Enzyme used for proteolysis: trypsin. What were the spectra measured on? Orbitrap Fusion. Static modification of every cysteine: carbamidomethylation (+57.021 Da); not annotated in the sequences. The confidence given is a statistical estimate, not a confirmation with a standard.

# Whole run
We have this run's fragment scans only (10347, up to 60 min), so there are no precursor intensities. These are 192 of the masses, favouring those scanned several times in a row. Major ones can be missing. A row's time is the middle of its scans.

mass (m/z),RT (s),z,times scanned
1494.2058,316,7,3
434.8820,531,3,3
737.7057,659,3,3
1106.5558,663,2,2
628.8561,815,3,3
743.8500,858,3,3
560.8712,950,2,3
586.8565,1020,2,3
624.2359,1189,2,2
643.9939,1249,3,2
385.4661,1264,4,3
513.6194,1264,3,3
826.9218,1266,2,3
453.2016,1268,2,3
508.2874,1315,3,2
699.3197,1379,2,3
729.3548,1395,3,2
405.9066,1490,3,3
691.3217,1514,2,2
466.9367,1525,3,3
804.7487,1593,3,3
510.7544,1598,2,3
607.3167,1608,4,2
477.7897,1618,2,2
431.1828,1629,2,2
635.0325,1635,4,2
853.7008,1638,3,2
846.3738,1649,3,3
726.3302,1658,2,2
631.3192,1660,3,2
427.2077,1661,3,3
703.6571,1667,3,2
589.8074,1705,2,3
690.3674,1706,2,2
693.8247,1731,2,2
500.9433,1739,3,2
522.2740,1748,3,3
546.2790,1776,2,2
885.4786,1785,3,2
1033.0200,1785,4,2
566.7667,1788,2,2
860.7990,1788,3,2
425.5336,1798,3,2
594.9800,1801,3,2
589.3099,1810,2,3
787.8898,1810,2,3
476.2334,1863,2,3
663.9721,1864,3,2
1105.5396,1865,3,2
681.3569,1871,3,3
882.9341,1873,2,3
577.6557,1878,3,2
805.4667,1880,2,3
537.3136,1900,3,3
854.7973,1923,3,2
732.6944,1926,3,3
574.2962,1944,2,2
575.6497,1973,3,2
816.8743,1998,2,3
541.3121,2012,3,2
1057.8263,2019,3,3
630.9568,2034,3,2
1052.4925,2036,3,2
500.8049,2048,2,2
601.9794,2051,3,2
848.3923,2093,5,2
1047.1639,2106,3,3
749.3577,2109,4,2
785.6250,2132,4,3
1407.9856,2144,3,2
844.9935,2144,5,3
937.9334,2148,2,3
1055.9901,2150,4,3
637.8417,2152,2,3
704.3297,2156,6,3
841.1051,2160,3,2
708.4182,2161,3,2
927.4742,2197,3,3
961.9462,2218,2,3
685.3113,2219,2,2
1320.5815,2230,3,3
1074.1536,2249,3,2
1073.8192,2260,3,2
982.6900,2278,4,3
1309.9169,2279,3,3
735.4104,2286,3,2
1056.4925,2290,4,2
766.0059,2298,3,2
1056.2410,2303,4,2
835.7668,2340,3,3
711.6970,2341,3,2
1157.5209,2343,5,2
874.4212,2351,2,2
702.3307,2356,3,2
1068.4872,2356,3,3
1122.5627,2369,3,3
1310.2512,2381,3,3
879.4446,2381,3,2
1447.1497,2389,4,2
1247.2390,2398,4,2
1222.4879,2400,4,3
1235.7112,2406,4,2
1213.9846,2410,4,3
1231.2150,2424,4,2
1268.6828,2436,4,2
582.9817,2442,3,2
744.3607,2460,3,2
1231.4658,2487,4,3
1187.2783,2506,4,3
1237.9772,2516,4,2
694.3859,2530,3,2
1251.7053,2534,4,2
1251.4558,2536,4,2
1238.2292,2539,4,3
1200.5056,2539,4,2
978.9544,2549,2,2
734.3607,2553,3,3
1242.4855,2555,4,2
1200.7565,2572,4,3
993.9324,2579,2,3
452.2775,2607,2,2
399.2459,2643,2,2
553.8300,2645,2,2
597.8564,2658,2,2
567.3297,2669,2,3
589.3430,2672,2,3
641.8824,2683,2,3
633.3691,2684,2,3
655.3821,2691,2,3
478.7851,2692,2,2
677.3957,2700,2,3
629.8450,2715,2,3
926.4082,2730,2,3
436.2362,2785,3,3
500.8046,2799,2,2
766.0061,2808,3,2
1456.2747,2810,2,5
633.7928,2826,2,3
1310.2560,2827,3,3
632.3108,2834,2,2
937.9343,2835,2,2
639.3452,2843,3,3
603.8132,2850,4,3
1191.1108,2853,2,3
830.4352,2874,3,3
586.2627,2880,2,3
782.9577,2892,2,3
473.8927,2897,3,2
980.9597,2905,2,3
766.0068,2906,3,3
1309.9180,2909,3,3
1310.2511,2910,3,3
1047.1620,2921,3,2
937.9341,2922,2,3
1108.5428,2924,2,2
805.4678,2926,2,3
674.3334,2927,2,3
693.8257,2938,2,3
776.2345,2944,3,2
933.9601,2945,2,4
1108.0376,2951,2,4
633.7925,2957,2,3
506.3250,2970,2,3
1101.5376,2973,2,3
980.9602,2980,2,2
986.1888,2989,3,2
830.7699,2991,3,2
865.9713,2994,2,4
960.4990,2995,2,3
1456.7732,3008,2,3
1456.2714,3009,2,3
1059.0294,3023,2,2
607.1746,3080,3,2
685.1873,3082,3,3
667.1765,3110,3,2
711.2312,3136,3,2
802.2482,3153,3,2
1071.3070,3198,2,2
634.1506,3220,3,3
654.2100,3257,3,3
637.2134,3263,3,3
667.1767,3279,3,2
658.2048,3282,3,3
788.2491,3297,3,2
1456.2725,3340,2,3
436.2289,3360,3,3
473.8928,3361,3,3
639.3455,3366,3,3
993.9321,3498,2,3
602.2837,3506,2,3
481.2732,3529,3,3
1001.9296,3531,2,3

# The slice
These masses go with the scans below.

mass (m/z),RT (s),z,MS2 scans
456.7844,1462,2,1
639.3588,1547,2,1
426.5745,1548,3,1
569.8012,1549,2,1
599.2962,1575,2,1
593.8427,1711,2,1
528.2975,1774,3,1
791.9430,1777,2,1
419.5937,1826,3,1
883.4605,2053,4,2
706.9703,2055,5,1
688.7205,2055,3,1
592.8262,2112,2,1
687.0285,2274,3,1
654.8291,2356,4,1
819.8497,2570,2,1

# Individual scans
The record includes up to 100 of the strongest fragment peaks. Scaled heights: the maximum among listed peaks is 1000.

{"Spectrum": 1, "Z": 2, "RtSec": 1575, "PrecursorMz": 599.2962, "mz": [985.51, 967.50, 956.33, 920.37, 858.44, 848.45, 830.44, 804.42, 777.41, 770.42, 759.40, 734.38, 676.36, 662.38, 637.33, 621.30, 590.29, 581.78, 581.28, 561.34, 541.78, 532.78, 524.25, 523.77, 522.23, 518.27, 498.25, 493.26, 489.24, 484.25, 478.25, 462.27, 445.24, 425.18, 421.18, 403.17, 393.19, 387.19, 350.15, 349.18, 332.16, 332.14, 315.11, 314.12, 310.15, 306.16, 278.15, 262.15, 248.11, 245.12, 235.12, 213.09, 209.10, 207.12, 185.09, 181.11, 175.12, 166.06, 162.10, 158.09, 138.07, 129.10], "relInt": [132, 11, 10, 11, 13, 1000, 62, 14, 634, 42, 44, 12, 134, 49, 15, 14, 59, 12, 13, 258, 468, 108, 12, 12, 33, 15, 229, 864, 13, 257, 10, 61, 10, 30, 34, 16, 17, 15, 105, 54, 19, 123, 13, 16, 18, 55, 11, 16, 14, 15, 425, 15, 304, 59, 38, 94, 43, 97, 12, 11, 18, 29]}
Hits: {"DPHATDVISSR": "99%"}
Peak labels: 848.45: y8 | 493.26: y9^2+ | 777.41: y7 | 541.78: y10^2+ | 235.12: int. PH | 209.10: int. HA | 561.34: y5 | 484.25: y9-18^2+ | 676.36: y6 | 985.51: y9 | 332.14: b3-18 | 532.78: y10-18^2+ | 350.15: b3 | 181.11: int. HA-28 | 830.44: y8-18 | 462.27: y4 | 590.29: precursor-18^2+ | 207.12: int. PH-28 | 306.16: int. PHA | 349.18: y3 | 759.40: y7-18 | 175.12: y1 | 185.09: a2 | 421.18: b4 | 522.23: b5 | 425.18: int. HATD | 332.16: y3-17 | 310.15: int. HAT | 393.19: a4 | 403.17: b4-18 | 262.15: y2 | 213.09: b2 | 245.12: y2-17 | 387.19: int. ATDV | 621.30: int. PHATDV | 158.09: y1-17 | 967.50: y9-18 | 445.24: y4-17

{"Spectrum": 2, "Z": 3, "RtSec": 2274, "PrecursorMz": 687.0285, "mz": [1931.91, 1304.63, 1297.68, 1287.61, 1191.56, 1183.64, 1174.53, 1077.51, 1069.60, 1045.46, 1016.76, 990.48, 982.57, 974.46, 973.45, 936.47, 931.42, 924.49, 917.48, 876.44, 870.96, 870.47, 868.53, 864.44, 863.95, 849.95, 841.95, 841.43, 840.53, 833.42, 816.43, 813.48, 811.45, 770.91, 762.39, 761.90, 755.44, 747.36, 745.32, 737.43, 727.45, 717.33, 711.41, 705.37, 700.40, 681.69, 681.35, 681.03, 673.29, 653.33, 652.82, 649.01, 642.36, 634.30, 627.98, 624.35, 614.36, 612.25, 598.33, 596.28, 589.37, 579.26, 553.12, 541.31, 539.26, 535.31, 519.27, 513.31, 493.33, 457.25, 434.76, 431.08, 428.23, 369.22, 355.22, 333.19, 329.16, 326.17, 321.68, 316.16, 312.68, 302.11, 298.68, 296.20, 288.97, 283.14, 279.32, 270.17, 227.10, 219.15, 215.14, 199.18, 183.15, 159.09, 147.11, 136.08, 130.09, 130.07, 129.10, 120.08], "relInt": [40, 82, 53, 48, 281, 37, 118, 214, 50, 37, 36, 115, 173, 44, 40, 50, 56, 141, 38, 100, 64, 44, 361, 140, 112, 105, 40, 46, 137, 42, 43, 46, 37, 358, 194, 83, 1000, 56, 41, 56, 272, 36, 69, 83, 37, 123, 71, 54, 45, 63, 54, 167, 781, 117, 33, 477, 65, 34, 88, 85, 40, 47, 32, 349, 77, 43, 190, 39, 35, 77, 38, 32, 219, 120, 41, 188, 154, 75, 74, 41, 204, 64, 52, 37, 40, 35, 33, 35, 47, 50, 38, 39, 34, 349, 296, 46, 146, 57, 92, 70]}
Hits: {"RGDVLTLLNSNNKDWWK": "99%"}
Peak labels: 755.44: b7 | 642.36: b6 | 624.35: b6-18 | 868.53: b8 | 770.91: b14^2+ | 159.09: imm W | 541.31: b5 | 147.11: y1 | 1191.56: y9 | 727.45: a7 | 428.23: b4 | 1077.51: y8 | 312.68: b6-18^2+ | 762.39: y5 | 519.27: y3 | 333.19: y2 | 982.57: b9 | 329.16: b3 | 130.09: y1-17 | 864.44: b15^2+ M+1 | 840.53: a8 | 681.69: precursor-17^3+ M+1 | 369.22: b7-18^2+ | 1174.53: y9-17 | 634.30: y4 | 990.48: y7 | 863.95: b15^2+ | 876.44: y6 | 129.10: y1-18 | 596.28: y9^2+ | 761.90: b14-18^2+ | 1304.63: y10 | 539.26: y8^2+ | 321.68: b6^2+ | 681.35: precursor-17^3+ | 614.36: a6 | 302.11: int. DW | 653.33: y10^2+ M+1 | 737.43: b7-18 | 652.82: y10^2+ | 681.03: precursor-18^3+ | 1297.68: b12 | 1069.60: b10 | 1287.61: y10-17 | 974.46: y7-17 M+1 | 535.31: b10^2+ | 816.43: y13^2+ | 316.16: y2-17 | 973.45: y7-17 | 513.31: a5 | 215.14: int. LT | 434.76: b8^2+ | 1183.64: b11

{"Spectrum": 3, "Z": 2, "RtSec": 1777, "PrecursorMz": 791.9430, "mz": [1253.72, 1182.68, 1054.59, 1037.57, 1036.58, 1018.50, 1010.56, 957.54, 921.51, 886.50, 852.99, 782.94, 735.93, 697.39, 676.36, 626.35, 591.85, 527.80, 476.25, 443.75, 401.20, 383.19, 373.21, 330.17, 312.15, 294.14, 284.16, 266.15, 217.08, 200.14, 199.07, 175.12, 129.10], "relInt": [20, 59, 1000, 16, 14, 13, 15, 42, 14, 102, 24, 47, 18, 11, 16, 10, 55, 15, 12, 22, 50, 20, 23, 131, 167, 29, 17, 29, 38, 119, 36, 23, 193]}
Hits: {"ASITNIPPLTEGNKK": "60%", "another sequence or form": "40%"}
Peak labels: 129.10: y1-18 | 886.50: y8 | 782.94: precursor-18^2+ | 373.21: b4 | 443.75: y8^2+ | 676.36: y6 | 697.39: b7

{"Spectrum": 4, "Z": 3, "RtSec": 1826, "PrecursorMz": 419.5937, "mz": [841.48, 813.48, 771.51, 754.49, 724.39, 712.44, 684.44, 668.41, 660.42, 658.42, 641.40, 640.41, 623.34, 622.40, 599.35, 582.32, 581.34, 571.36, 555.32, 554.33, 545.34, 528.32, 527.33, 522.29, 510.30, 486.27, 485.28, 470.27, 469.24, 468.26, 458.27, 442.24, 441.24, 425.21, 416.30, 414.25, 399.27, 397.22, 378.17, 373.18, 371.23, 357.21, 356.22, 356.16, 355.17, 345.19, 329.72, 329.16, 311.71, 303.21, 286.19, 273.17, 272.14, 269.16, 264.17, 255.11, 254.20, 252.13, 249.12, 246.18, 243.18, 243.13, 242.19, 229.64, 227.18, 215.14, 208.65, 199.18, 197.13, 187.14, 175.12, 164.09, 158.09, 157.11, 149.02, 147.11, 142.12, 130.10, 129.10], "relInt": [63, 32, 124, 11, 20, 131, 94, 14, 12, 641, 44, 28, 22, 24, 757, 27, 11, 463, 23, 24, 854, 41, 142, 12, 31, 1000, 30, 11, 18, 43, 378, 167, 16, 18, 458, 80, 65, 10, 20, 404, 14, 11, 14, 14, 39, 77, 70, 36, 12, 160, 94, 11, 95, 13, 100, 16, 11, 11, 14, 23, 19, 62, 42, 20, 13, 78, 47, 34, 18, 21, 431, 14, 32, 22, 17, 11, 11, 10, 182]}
Hits: {"LKNELLEIKR at M+1": "90%"}
Peak labels: 545.34: y4 | 658.42: y5 | 416.30: y3 | 175.12: y1 | 303.21: y2 | 527.33: y4-18 | 771.51: y6 | 264.17: y4-18^2+ | 286.19: y2-17 | 215.14: int. EL-28 | 329.72: y5^2+ | 399.27: y3-17 | 243.13: int. EL | 208.65: y3^2+ | 641.40: y5-17 | 242.19: b2 | 528.32: y4-17 | 199.18: int. LL-28 | 158.09: y1-17 | 640.41: y5-18 | 157.11: y1-18 | 371.23: int. EIK | 356.22: int. ELL | 227.18: int. LL | 273.17: y4^2+ | 754.49: y6-17

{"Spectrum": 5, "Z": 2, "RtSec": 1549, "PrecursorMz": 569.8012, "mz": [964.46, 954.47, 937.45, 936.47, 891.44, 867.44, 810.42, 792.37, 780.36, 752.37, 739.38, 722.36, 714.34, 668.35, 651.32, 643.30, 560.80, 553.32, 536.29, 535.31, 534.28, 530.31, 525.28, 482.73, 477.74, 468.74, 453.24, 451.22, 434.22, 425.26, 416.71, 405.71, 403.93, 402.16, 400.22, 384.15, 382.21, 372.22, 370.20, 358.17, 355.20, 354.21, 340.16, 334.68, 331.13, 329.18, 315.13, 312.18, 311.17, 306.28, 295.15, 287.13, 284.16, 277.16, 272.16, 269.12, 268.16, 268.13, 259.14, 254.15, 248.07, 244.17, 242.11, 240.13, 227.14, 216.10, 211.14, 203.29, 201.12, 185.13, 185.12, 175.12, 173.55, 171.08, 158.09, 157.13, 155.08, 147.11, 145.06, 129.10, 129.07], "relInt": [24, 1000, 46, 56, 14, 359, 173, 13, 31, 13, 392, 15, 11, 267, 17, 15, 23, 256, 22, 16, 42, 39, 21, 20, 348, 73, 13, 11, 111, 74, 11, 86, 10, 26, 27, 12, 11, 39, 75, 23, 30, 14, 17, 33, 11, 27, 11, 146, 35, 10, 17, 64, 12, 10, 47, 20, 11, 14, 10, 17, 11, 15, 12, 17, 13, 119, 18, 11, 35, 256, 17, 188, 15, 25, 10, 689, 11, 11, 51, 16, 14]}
Hits: {"ALSGAADQLHR": "99%"}
Peak labels: 954.47: y9 | 157.13: a2 | 739.38: y6 | 867.44: y8 | 477.74: y9^2+ | 668.35: y5 | 553.32: y4 | 185.13: b2 | 175.12: y1 | 810.42: y7 | 312.18: y2 | 216.10: int. SGA | 434.22: y8^2+ | 405.71: y7^2+ | 370.20: y6^2+ | 425.26: y3 | 468.74: y9-18^2+ | 287.13: int. SGAA | 936.47: y9-18 | 145.06: int. SG | 272.16: b3 | 937.45: y9-17 | 534.28: y10^2+ | 372.22: a5 | 311.17: b4-18 | 201.12: int. LS | 334.68: y5^2+ | 400.22: b5 | 329.18: b4 | 560.80: precursor-18^2+ | 536.29: y4-17 | 525.28: y10-18^2+ | 295.15: y2-17 | 651.32: y5-17 | 254.15: b3-18 | 535.31: y4-18 | 244.17: a3 | 129.07: int. GA | 453.24: b6-18 | 315.13: int. ADQ | 382.21: b5-18 | 714.34: b8 | 158.09: y1-17

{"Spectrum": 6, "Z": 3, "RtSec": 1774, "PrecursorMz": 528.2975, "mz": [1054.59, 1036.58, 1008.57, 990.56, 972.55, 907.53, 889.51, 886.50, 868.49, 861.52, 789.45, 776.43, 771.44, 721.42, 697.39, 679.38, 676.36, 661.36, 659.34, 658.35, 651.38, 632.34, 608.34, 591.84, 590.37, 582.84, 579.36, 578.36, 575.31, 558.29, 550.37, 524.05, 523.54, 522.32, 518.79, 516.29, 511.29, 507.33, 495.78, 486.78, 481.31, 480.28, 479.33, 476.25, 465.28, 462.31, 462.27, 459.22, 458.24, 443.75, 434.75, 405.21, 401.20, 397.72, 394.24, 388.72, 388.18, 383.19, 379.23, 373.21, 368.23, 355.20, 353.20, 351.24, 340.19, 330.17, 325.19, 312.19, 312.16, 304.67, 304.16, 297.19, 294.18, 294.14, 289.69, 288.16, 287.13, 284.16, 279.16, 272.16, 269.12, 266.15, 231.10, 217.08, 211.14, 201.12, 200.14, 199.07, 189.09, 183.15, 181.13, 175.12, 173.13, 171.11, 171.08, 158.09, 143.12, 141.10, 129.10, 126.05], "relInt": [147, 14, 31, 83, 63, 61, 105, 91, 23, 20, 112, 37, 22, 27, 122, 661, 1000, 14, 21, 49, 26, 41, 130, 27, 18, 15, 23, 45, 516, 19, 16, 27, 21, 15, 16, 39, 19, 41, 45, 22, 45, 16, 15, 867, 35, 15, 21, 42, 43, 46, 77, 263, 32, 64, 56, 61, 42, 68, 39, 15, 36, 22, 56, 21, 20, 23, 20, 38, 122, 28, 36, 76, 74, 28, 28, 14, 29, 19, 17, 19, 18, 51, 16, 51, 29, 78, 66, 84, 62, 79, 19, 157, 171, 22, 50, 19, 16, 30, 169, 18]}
Hits: {"ASITNIPPLTEGNKK": "90%"}
Peak labels: 676.36: y6 | 679.38: b7-18 | 575.31: y5 | 173.13: int. SI-28 | 129.10: y1-18 | 697.39: b7 | 789.45: y7 | 889.51: b9-18 | 886.50: y8 | 990.56: b10-18 | 183.15: int. IP-28 | 201.12: int. SI | 434.75: y8-18^2+ | 294.18: int. PLT-18 | 907.53: b9 | 658.35: y6-18 | 443.75: y8^2+ | 312.19: int. PLT | 776.43: b8-18 | 401.20: int. LTEG | 1008.57: b10 | 211.14: int. IP | 868.49: y8-18 | 771.44: y7-18 | 355.20: b4-18 | 325.19: int. NIP | 272.16: b3 | 558.29: y5-17 | 279.16: y5-18^2+ | 231.10: int. TE | 373.21: b4 | 288.16: y5^2+

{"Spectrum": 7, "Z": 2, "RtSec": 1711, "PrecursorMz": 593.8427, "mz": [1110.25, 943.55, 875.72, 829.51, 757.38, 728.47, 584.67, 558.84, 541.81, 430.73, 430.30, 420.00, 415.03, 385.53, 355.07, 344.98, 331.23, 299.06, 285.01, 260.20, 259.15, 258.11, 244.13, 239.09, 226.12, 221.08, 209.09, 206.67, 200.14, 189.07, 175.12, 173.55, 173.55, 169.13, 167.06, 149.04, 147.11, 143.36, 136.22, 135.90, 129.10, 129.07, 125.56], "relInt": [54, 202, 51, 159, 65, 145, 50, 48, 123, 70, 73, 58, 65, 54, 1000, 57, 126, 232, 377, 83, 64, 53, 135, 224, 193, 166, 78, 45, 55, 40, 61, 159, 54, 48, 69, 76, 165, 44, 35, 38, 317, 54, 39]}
Hits: {"DKNTGQLVALK": "99%"}
Peak labels: 129.10: y1-18 | 943.55: y9 | 226.12: b2-18 | 147.11: y1 | 829.51: y8 | 728.47: y7 | 244.13: b2 | 331.23: y3 | 260.20: y2 | 430.30: y4 | 757.38: b7

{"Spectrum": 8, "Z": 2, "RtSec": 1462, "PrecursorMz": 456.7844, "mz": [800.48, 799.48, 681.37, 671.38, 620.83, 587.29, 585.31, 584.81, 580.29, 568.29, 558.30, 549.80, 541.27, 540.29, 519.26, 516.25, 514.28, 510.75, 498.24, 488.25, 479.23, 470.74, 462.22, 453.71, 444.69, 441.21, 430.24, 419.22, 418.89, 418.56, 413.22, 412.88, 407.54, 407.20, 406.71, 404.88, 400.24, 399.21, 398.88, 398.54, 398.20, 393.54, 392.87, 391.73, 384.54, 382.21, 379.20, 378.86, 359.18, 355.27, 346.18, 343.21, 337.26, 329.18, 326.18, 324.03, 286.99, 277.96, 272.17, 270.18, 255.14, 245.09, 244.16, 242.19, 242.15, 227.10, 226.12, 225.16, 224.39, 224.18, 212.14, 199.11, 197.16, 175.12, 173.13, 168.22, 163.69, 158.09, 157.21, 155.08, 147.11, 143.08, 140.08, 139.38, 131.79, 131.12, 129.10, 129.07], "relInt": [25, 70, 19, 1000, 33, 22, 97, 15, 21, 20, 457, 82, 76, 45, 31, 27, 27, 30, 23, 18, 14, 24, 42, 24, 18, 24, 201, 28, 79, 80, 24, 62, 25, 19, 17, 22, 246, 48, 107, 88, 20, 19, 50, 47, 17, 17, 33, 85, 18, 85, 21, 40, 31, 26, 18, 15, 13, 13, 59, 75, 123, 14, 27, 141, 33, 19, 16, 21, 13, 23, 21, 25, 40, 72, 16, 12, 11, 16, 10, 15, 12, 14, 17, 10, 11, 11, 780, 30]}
Hits: {"IKIQSAPR": "99%"}
Peak labels: 671.38: y6 | 558.30: y5 | 400.24: y7^2+ | 430.24: y4 | 242.19: b2 | 255.14: y2-17 | 355.27: b3 | 541.27: y5-17 | 175.12: y1 | 799.48: y7 | 272.17: y2 | 391.73: y7-17^2+ | 540.29: y5-18 | 343.21: y3 | 242.15: int. IQ | 337.26: b3-18 | 329.18: int. IQS | 413.22: y4-17 | 224.18: b2-18 | 225.16: b2-17 | 326.18: y3-17 | 158.09: y1-17

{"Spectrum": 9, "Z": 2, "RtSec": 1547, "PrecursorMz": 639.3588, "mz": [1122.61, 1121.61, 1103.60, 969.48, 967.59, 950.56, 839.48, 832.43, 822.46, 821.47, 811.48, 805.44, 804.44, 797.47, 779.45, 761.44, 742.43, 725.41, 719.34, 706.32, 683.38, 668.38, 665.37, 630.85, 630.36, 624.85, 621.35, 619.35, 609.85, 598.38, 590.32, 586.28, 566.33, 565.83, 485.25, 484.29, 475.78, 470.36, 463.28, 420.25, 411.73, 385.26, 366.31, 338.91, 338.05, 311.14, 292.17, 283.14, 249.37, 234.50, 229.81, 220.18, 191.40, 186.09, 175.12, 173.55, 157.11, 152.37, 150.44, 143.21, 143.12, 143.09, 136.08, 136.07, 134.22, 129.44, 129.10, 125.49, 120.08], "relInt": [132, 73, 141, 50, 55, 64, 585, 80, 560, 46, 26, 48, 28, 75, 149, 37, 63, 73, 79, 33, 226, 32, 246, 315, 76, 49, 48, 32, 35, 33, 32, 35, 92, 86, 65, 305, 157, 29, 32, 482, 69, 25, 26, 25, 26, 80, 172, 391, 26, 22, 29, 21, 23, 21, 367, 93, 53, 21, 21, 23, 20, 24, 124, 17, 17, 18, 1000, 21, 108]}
Hits: {"FYKPGSGPLRR": "99%"}
Peak labels: 839.48: y8 | 822.46: y8-17 | 420.25: y8^2+ | 283.14: a2 | 175.12: y1 | 484.29: y9^2+ | 292.17: int. YK | 475.78: y9-17^2+ | 1103.60: b10 | 136.08: imm Y | 120.08: imm F | 566.33: y10^2+ M+1 | 565.83: y10^2+ | 311.14: b2 | 719.34: b7-18 | 630.36: precursor-18^2+ | 725.41: y7-17 | 411.73: y8-17^2+ | 950.56: y9-17 | 742.43: y7 | 967.59: y9 | 157.11: y1-18 | 821.47: y8-18 | 598.38: y5 | 668.38: y6-17

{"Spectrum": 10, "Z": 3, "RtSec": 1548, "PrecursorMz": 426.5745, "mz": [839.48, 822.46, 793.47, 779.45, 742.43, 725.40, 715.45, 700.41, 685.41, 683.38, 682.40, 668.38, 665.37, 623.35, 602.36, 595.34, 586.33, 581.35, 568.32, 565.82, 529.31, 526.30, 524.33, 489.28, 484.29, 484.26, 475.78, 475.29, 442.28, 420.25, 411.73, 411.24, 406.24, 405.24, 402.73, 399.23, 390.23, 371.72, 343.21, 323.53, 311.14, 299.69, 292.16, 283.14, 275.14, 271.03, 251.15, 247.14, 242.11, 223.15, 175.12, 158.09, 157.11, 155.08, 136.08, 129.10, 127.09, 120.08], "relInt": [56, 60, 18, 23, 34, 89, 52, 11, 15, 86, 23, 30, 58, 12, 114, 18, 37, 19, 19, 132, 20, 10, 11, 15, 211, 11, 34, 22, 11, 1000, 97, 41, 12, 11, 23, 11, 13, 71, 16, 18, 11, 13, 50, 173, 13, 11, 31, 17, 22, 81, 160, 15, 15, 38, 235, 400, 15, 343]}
Same neutral mass as scan 9, at another charge and at about the same time. Recurring here: that scan's b2, y1, y7, y8, y8^2+, y9^2+ and y10^2+.
Hits: {"FYKPGSGPLRR": "99%"}
Peak labels: 420.25: y8^2+ | 120.08: imm F | 136.08: imm Y | 484.29: y9^2+ | 283.14: a2 | 175.12: y1 | 565.82: y10^2+ | 411.73: y8-17^2+ | 725.40: y7-17 | 371.72: y7^2+ | 822.46: y8-17 | 839.48: y8 | 292.16: int. YK | 411.24: a3 | 155.08: int. PG | 742.43: y7 | 475.78: y9-17^2+ | 668.38: y6-17 | 242.11: int. PGS | 475.29: y9-18^2+ | 581.35: y5-17 | 343.21: y6^2+ | 685.41: y6 | 127.09: int. PG-28 | 158.09: y1-17 | 157.11: y1-18 | 299.69: y5^2+ | 311.14: b2 | 524.33: y4-17

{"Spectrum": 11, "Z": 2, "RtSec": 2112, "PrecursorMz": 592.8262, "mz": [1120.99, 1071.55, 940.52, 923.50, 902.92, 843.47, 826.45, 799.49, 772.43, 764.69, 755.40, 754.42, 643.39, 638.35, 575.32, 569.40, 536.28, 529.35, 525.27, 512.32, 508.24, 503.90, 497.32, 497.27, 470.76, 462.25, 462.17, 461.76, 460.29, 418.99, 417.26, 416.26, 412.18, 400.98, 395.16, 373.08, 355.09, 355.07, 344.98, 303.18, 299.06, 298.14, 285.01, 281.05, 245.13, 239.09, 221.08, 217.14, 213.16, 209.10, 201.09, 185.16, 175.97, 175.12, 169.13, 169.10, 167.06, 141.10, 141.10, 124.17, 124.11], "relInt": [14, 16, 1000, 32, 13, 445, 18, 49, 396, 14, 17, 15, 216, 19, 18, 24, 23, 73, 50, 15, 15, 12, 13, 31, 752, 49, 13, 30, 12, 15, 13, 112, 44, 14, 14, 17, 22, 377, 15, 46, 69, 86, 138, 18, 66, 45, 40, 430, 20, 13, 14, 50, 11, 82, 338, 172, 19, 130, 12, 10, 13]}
Hits: {"IMPAENLLQR": "99%"}
Peak labels: 940.52: y8 | 470.76: y8^2+ | 843.47: y7 | 217.14: a2 | 772.43: y6 | 643.39: y5 | 169.10: int. PA | 141.10: int. PA-28 | 416.26: y3 | 298.14: int. PAE | 175.12: y1 | 529.35: y4 | 245.13: b2 | 525.27: int. PAENL | 462.25: y8-17^2+ | 303.18: y2 | 412.18: int. PAEN | 923.50: y8-17 | 461.76: y8-18^2+ | 536.28: y9^2+ | 638.35: int. PAENLL | 826.45: y7-17 | 755.40: y6-17 | 1071.55: y9 | 512.32: y4-17 | 754.42: y6-18 | 201.09: int. AE

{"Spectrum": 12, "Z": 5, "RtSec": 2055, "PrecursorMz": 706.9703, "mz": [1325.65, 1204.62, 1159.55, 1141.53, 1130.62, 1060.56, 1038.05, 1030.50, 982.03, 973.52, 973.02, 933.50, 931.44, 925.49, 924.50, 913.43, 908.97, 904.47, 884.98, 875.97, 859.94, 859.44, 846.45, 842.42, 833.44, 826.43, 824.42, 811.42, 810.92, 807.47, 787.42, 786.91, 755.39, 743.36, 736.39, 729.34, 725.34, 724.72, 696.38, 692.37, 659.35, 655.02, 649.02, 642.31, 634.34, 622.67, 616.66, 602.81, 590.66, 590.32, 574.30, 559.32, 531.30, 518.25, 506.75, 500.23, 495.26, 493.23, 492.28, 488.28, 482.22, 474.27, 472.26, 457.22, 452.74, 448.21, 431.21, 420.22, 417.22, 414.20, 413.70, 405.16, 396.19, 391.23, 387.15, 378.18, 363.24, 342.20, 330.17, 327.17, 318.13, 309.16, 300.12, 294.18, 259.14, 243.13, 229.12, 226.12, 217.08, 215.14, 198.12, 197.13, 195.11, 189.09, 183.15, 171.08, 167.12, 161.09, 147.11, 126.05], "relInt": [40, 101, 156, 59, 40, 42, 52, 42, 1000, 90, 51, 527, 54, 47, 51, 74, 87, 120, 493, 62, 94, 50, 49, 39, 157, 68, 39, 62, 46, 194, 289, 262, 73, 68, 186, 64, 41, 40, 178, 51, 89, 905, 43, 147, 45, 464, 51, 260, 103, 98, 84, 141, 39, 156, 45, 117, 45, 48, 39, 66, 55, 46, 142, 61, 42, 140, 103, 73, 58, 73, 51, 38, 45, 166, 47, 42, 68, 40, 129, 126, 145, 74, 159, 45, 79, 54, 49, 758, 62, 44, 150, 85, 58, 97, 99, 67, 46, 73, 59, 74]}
Hits: {"TSELSPQTSVELAPQPPPVTGPIGSGVAHHANQVK": "99%"}
Peak labels: 982.03: y20^2+ | 655.02: y20^3+ | 226.12: int. PQ | 933.50: y19^2+ | 884.98: y18^2+ | 622.67: y19^3+ | 787.42: y16^2+ M+1 | 786.91: y16^2+ | 602.81: y12^2+ | 736.39: y15^2+ | 696.38: y6 | 391.23: int. PPPV | 300.12: b3-18 | 833.44: y7 | 1159.55: b11 | 518.25: b5 | 198.12: int. PQ-28 | 642.31: int. PQTSVE | 318.13: b3 | 472.26: y14^3+ | 559.32: y5 | 330.17: int. SEL | 327.17: int. PQT | 904.47: y8 | 500.23: b5-18 | 431.21: b4 | 1204.62: y12 | 590.32: y18^3+ | 189.09: b2 | 973.52: y20-17^2+ | 659.35: y13^2+ | 197.13: int. PV | 574.30: y11^2+ | 913.43: b9-18 | 309.16: int. PQT-18 | 161.09: a2 | 420.22: int. PQPP | 414.20: int. SPQT | 743.36: b7 | 171.08: b2-18 | 488.28: y4 | 875.97: y18-18^2+ | 217.08: int. SE | 147.11: y1 | 1141.53: b11-18 | 417.22: y7^2+ | 195.11: int. PP | 931.44: b9 | 243.13: int. EL | 973.02: y20-18^2+ | 924.50: y19-18^2+ | 229.12: int. VE | 167.12: int. PP-28 | 294.18: int. PPV | 215.14: int. EL-28 | 1030.50: b10 | 1060.56: y10 | 452.74: y8^2+ | 725.34: b7-18 | 342.20: int. VEL | 492.28: int. PPPVT

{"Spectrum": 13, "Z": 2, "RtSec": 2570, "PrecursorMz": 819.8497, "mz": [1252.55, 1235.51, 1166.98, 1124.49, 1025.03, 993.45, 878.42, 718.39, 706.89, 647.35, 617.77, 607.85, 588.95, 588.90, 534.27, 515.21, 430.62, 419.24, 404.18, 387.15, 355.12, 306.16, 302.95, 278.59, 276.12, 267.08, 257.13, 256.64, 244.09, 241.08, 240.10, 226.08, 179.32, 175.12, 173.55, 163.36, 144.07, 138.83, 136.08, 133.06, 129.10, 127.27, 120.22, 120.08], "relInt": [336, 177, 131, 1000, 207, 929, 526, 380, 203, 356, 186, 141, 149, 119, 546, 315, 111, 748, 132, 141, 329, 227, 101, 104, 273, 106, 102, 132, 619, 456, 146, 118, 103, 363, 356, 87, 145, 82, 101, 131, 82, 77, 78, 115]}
Hits: {"(ac)-TDQQMDCALDLMR": "99%"}
Peak labels: 1124.49: y9 | 993.45: y8 | 419.24: y3 | 244.09: int. DQ | 534.27: y4 | 878.42: y7 | 241.08: b2-18 | 718.39: y6 | 175.12: y1 | 647.35: y5 | 1252.55: y10 | 515.21: b4 | 306.16: y2 | 617.77: y10-18^2+ | 1235.51: y10-17 | 144.07: b1 | 387.15: b3 | 257.13: int. QQ

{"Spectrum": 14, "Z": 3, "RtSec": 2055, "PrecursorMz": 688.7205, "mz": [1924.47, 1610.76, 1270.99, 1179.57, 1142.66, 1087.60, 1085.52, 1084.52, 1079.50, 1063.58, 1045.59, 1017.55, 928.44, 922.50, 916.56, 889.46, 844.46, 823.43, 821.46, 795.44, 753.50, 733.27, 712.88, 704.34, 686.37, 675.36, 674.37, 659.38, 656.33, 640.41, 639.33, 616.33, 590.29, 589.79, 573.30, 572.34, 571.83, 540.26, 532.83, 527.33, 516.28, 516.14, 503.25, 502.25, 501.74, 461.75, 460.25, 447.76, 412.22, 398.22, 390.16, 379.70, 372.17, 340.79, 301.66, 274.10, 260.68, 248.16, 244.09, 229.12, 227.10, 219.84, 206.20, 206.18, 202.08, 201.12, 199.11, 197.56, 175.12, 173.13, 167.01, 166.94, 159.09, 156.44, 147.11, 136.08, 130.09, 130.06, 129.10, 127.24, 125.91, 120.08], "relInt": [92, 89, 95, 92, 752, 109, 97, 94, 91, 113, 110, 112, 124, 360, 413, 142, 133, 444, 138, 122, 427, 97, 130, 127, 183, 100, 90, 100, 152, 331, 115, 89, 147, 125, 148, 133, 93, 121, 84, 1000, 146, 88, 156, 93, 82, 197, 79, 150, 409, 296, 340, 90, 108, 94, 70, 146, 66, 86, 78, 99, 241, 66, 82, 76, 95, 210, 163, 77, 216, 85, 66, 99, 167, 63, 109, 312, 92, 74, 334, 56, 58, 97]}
Hits: {"VQHHLAHVPEYLLPAALR": "99%"}
Peak labels: 527.33: y5 | 1142.66: y10 | 823.43: b7 | 753.50: y7 | 916.56: y8 | 412.22: b7^2+ | 922.50: b8 | 390.16: int. PEY | 640.41: y6 | 136.08: imm Y | 227.10: int. PE | 175.12: y1 | 461.75: b8^2+ | 686.37: b6 | 199.11: int. PE-28 | 503.25: int. PEYL | 656.33: b11^2+ | 844.46: b15-18^2+ | 712.88: b12^2+ | 795.44: a7 | 1045.59: y9 | 571.83: y10^2+ | 502.25: b4 | 616.33: int. PEYLL

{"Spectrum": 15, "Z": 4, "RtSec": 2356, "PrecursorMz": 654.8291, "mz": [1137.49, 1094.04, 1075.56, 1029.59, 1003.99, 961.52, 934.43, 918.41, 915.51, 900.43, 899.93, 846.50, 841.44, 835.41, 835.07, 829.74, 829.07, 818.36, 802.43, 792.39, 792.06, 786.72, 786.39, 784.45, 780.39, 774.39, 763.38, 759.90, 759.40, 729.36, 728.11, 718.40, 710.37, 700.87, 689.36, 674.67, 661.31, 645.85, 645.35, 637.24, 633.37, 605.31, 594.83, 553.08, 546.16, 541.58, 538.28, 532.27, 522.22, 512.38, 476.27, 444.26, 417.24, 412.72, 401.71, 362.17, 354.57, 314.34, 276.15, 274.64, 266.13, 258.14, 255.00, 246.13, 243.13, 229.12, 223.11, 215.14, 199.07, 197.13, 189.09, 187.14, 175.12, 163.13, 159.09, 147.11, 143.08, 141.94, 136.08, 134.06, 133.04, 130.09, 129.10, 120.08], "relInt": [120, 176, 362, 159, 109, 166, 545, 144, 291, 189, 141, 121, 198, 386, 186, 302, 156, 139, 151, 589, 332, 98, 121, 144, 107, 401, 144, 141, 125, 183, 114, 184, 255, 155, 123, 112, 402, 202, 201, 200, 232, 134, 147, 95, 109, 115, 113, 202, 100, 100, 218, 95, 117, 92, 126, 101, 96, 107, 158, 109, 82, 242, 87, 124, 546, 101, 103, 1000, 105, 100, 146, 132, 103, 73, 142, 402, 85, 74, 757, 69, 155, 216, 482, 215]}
Hits: {"IESTFDKDYVETLNDKIESLEK": "99%"}
Peak labels: 215.14: a2 | 136.08: imm Y | 792.39: y20^3+ M+1 | 243.13: b2 | 129.10: y1-18 | 147.11: y1 | 835.41: y21^3+ M+1 | 1075.56: y9 | 792.06: y20^3+ | 258.14: y2-18 | 476.27: y4 | 130.09: y1-17 | 120.08: imm F | 645.85: y11^2+ M+1 | 645.35: y11^2+ | 835.07: y21^3+ | 718.40: y6 | 729.36: y18^3+ | 961.52: y8 | 276.15: y2 | 700.87: y12-18^2+ | 594.83: y10^2+ | 918.41: b8-18 | 759.90: y13^2+ M+1 | 605.31: y5 | 759.40: y13^2+ | 846.50: y7 | 538.28: y9^2+ | 522.22: int. DKDY
Further peaks fit a co-eluting peptide: LPSVHVPNALCLEDLER, charge 3, m/z 654.67; its peaks: 175.12: y1 | 417.24: y3 | 532.27: y4 | 633.37: b6 | 661.31: y5 | 774.39: y6 | 915.51: b9 | 934.43: y7

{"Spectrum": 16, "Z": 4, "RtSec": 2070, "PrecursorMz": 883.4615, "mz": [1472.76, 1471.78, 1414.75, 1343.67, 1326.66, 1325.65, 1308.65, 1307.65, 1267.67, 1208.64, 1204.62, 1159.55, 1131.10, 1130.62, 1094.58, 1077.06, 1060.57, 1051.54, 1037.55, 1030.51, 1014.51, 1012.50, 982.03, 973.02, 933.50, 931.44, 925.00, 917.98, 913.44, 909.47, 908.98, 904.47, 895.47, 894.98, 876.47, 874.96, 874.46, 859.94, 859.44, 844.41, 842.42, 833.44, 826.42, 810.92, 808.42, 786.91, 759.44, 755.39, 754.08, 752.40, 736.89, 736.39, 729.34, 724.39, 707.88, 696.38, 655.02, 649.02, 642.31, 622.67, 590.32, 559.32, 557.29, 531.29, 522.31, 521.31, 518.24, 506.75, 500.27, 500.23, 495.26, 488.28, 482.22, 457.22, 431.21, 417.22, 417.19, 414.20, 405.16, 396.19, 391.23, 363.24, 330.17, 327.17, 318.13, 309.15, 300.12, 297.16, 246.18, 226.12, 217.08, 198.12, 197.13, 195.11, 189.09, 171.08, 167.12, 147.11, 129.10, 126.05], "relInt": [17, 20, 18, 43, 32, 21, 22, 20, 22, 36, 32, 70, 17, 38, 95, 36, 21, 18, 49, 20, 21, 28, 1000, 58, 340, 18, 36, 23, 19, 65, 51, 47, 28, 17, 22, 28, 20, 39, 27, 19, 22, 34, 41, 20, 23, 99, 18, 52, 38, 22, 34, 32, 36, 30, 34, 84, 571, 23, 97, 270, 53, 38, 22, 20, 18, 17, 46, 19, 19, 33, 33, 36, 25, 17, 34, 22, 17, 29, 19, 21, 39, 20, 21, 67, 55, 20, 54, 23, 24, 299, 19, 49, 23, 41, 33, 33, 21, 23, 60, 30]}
Same neutral mass as scan 12, in a different charge state and at about the same time. Shared peaks include scan 12's y12, y15^2+, y16^2+, y18^3+, y19^2+, y19^3+, y20^2+ and y20^3+.
Hits: {"TSELSPQTSVELAPQPPPVTGPIGSGVAHHANQVK": "99%"}
Peak labels: 982.03: y20^2+ | 655.02: y20^3+ | 933.50: y19^2+ | 226.12: int. PQ | 622.67: y19^3+ | 786.91: y16^2+ | 642.31: int. PQTSVE | 1094.58: y22^2+ | 696.38: y6 | 1159.55: b11 | 327.17: int. PQT | 129.10: y1-18 | 973.02: y20-18^2+ | 318.13: b3 | 300.12: b3-18 | 590.32: y18^3+ | 1037.55: y21-17^2+ | 198.12: int. PQ-28 | 904.47: y8 | 518.24: b5 | 1343.67: b13 | 195.11: int. PP | 391.23: int. PPPV | 559.32: y5 | 925.00: y19-17^2+ | 488.28: y4 | 707.88: y14^2+ | 833.44: y7 | 736.89: y15^2+ M+1 | 431.21: b4 | 189.09: b2 | 500.23: b5-18 | 171.08: b2-18 | 736.39: y15^2+ | 1326.66: b13-18 M+1 | 1204.62: y12 | 414.20: int. SPQT | 1012.50: b10-18 | 246.18: y2 | 297.16: int. APQ | 197.13: int. PV | 147.11: y1 | 417.22: y7^2+ | 876.47: y18-17^2+ | 1325.65: b13-18 | 1060.57: y10 | 167.12: int. PP-28 | 330.17: int. SEL | 309.15: int. PQT-18 | 1471.78: y15 | 1030.51: b10 | 844.41: b8 | 217.08: int. SE | 1414.75: y14 | 931.44: b9 | 417.19: int. SELS

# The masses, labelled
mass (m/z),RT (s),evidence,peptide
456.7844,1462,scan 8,IKIQSAPR
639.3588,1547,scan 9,FYKPGSGPLRR
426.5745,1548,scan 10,FYKPGSGPLRR
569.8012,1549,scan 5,ALSGAADQLHR
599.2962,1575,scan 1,DPHATDVISSR
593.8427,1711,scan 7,DKNTGQLVALK
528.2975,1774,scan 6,ASITNIPPLTEGNKK
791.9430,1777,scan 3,ASITNIPPLTEGNKK (uncertain)
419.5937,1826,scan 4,LKNELLEIKR at M+1
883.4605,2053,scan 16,TSELSPQTSVELAPQPPPVTGPIGSGVAHHANQVK
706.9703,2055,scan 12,TSELSPQTSVELAPQPPPVTGPIGSGVAHHANQVK
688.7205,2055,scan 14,VQHHLAHVPEYLLPAALR
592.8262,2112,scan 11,IMPAENLLQR
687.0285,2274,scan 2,RGDVLTLLNSNNKDWWK
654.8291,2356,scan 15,IESTFDKDYVETLNDKIESLEK
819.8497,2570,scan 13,(ac)-TDQQMDCALDLMR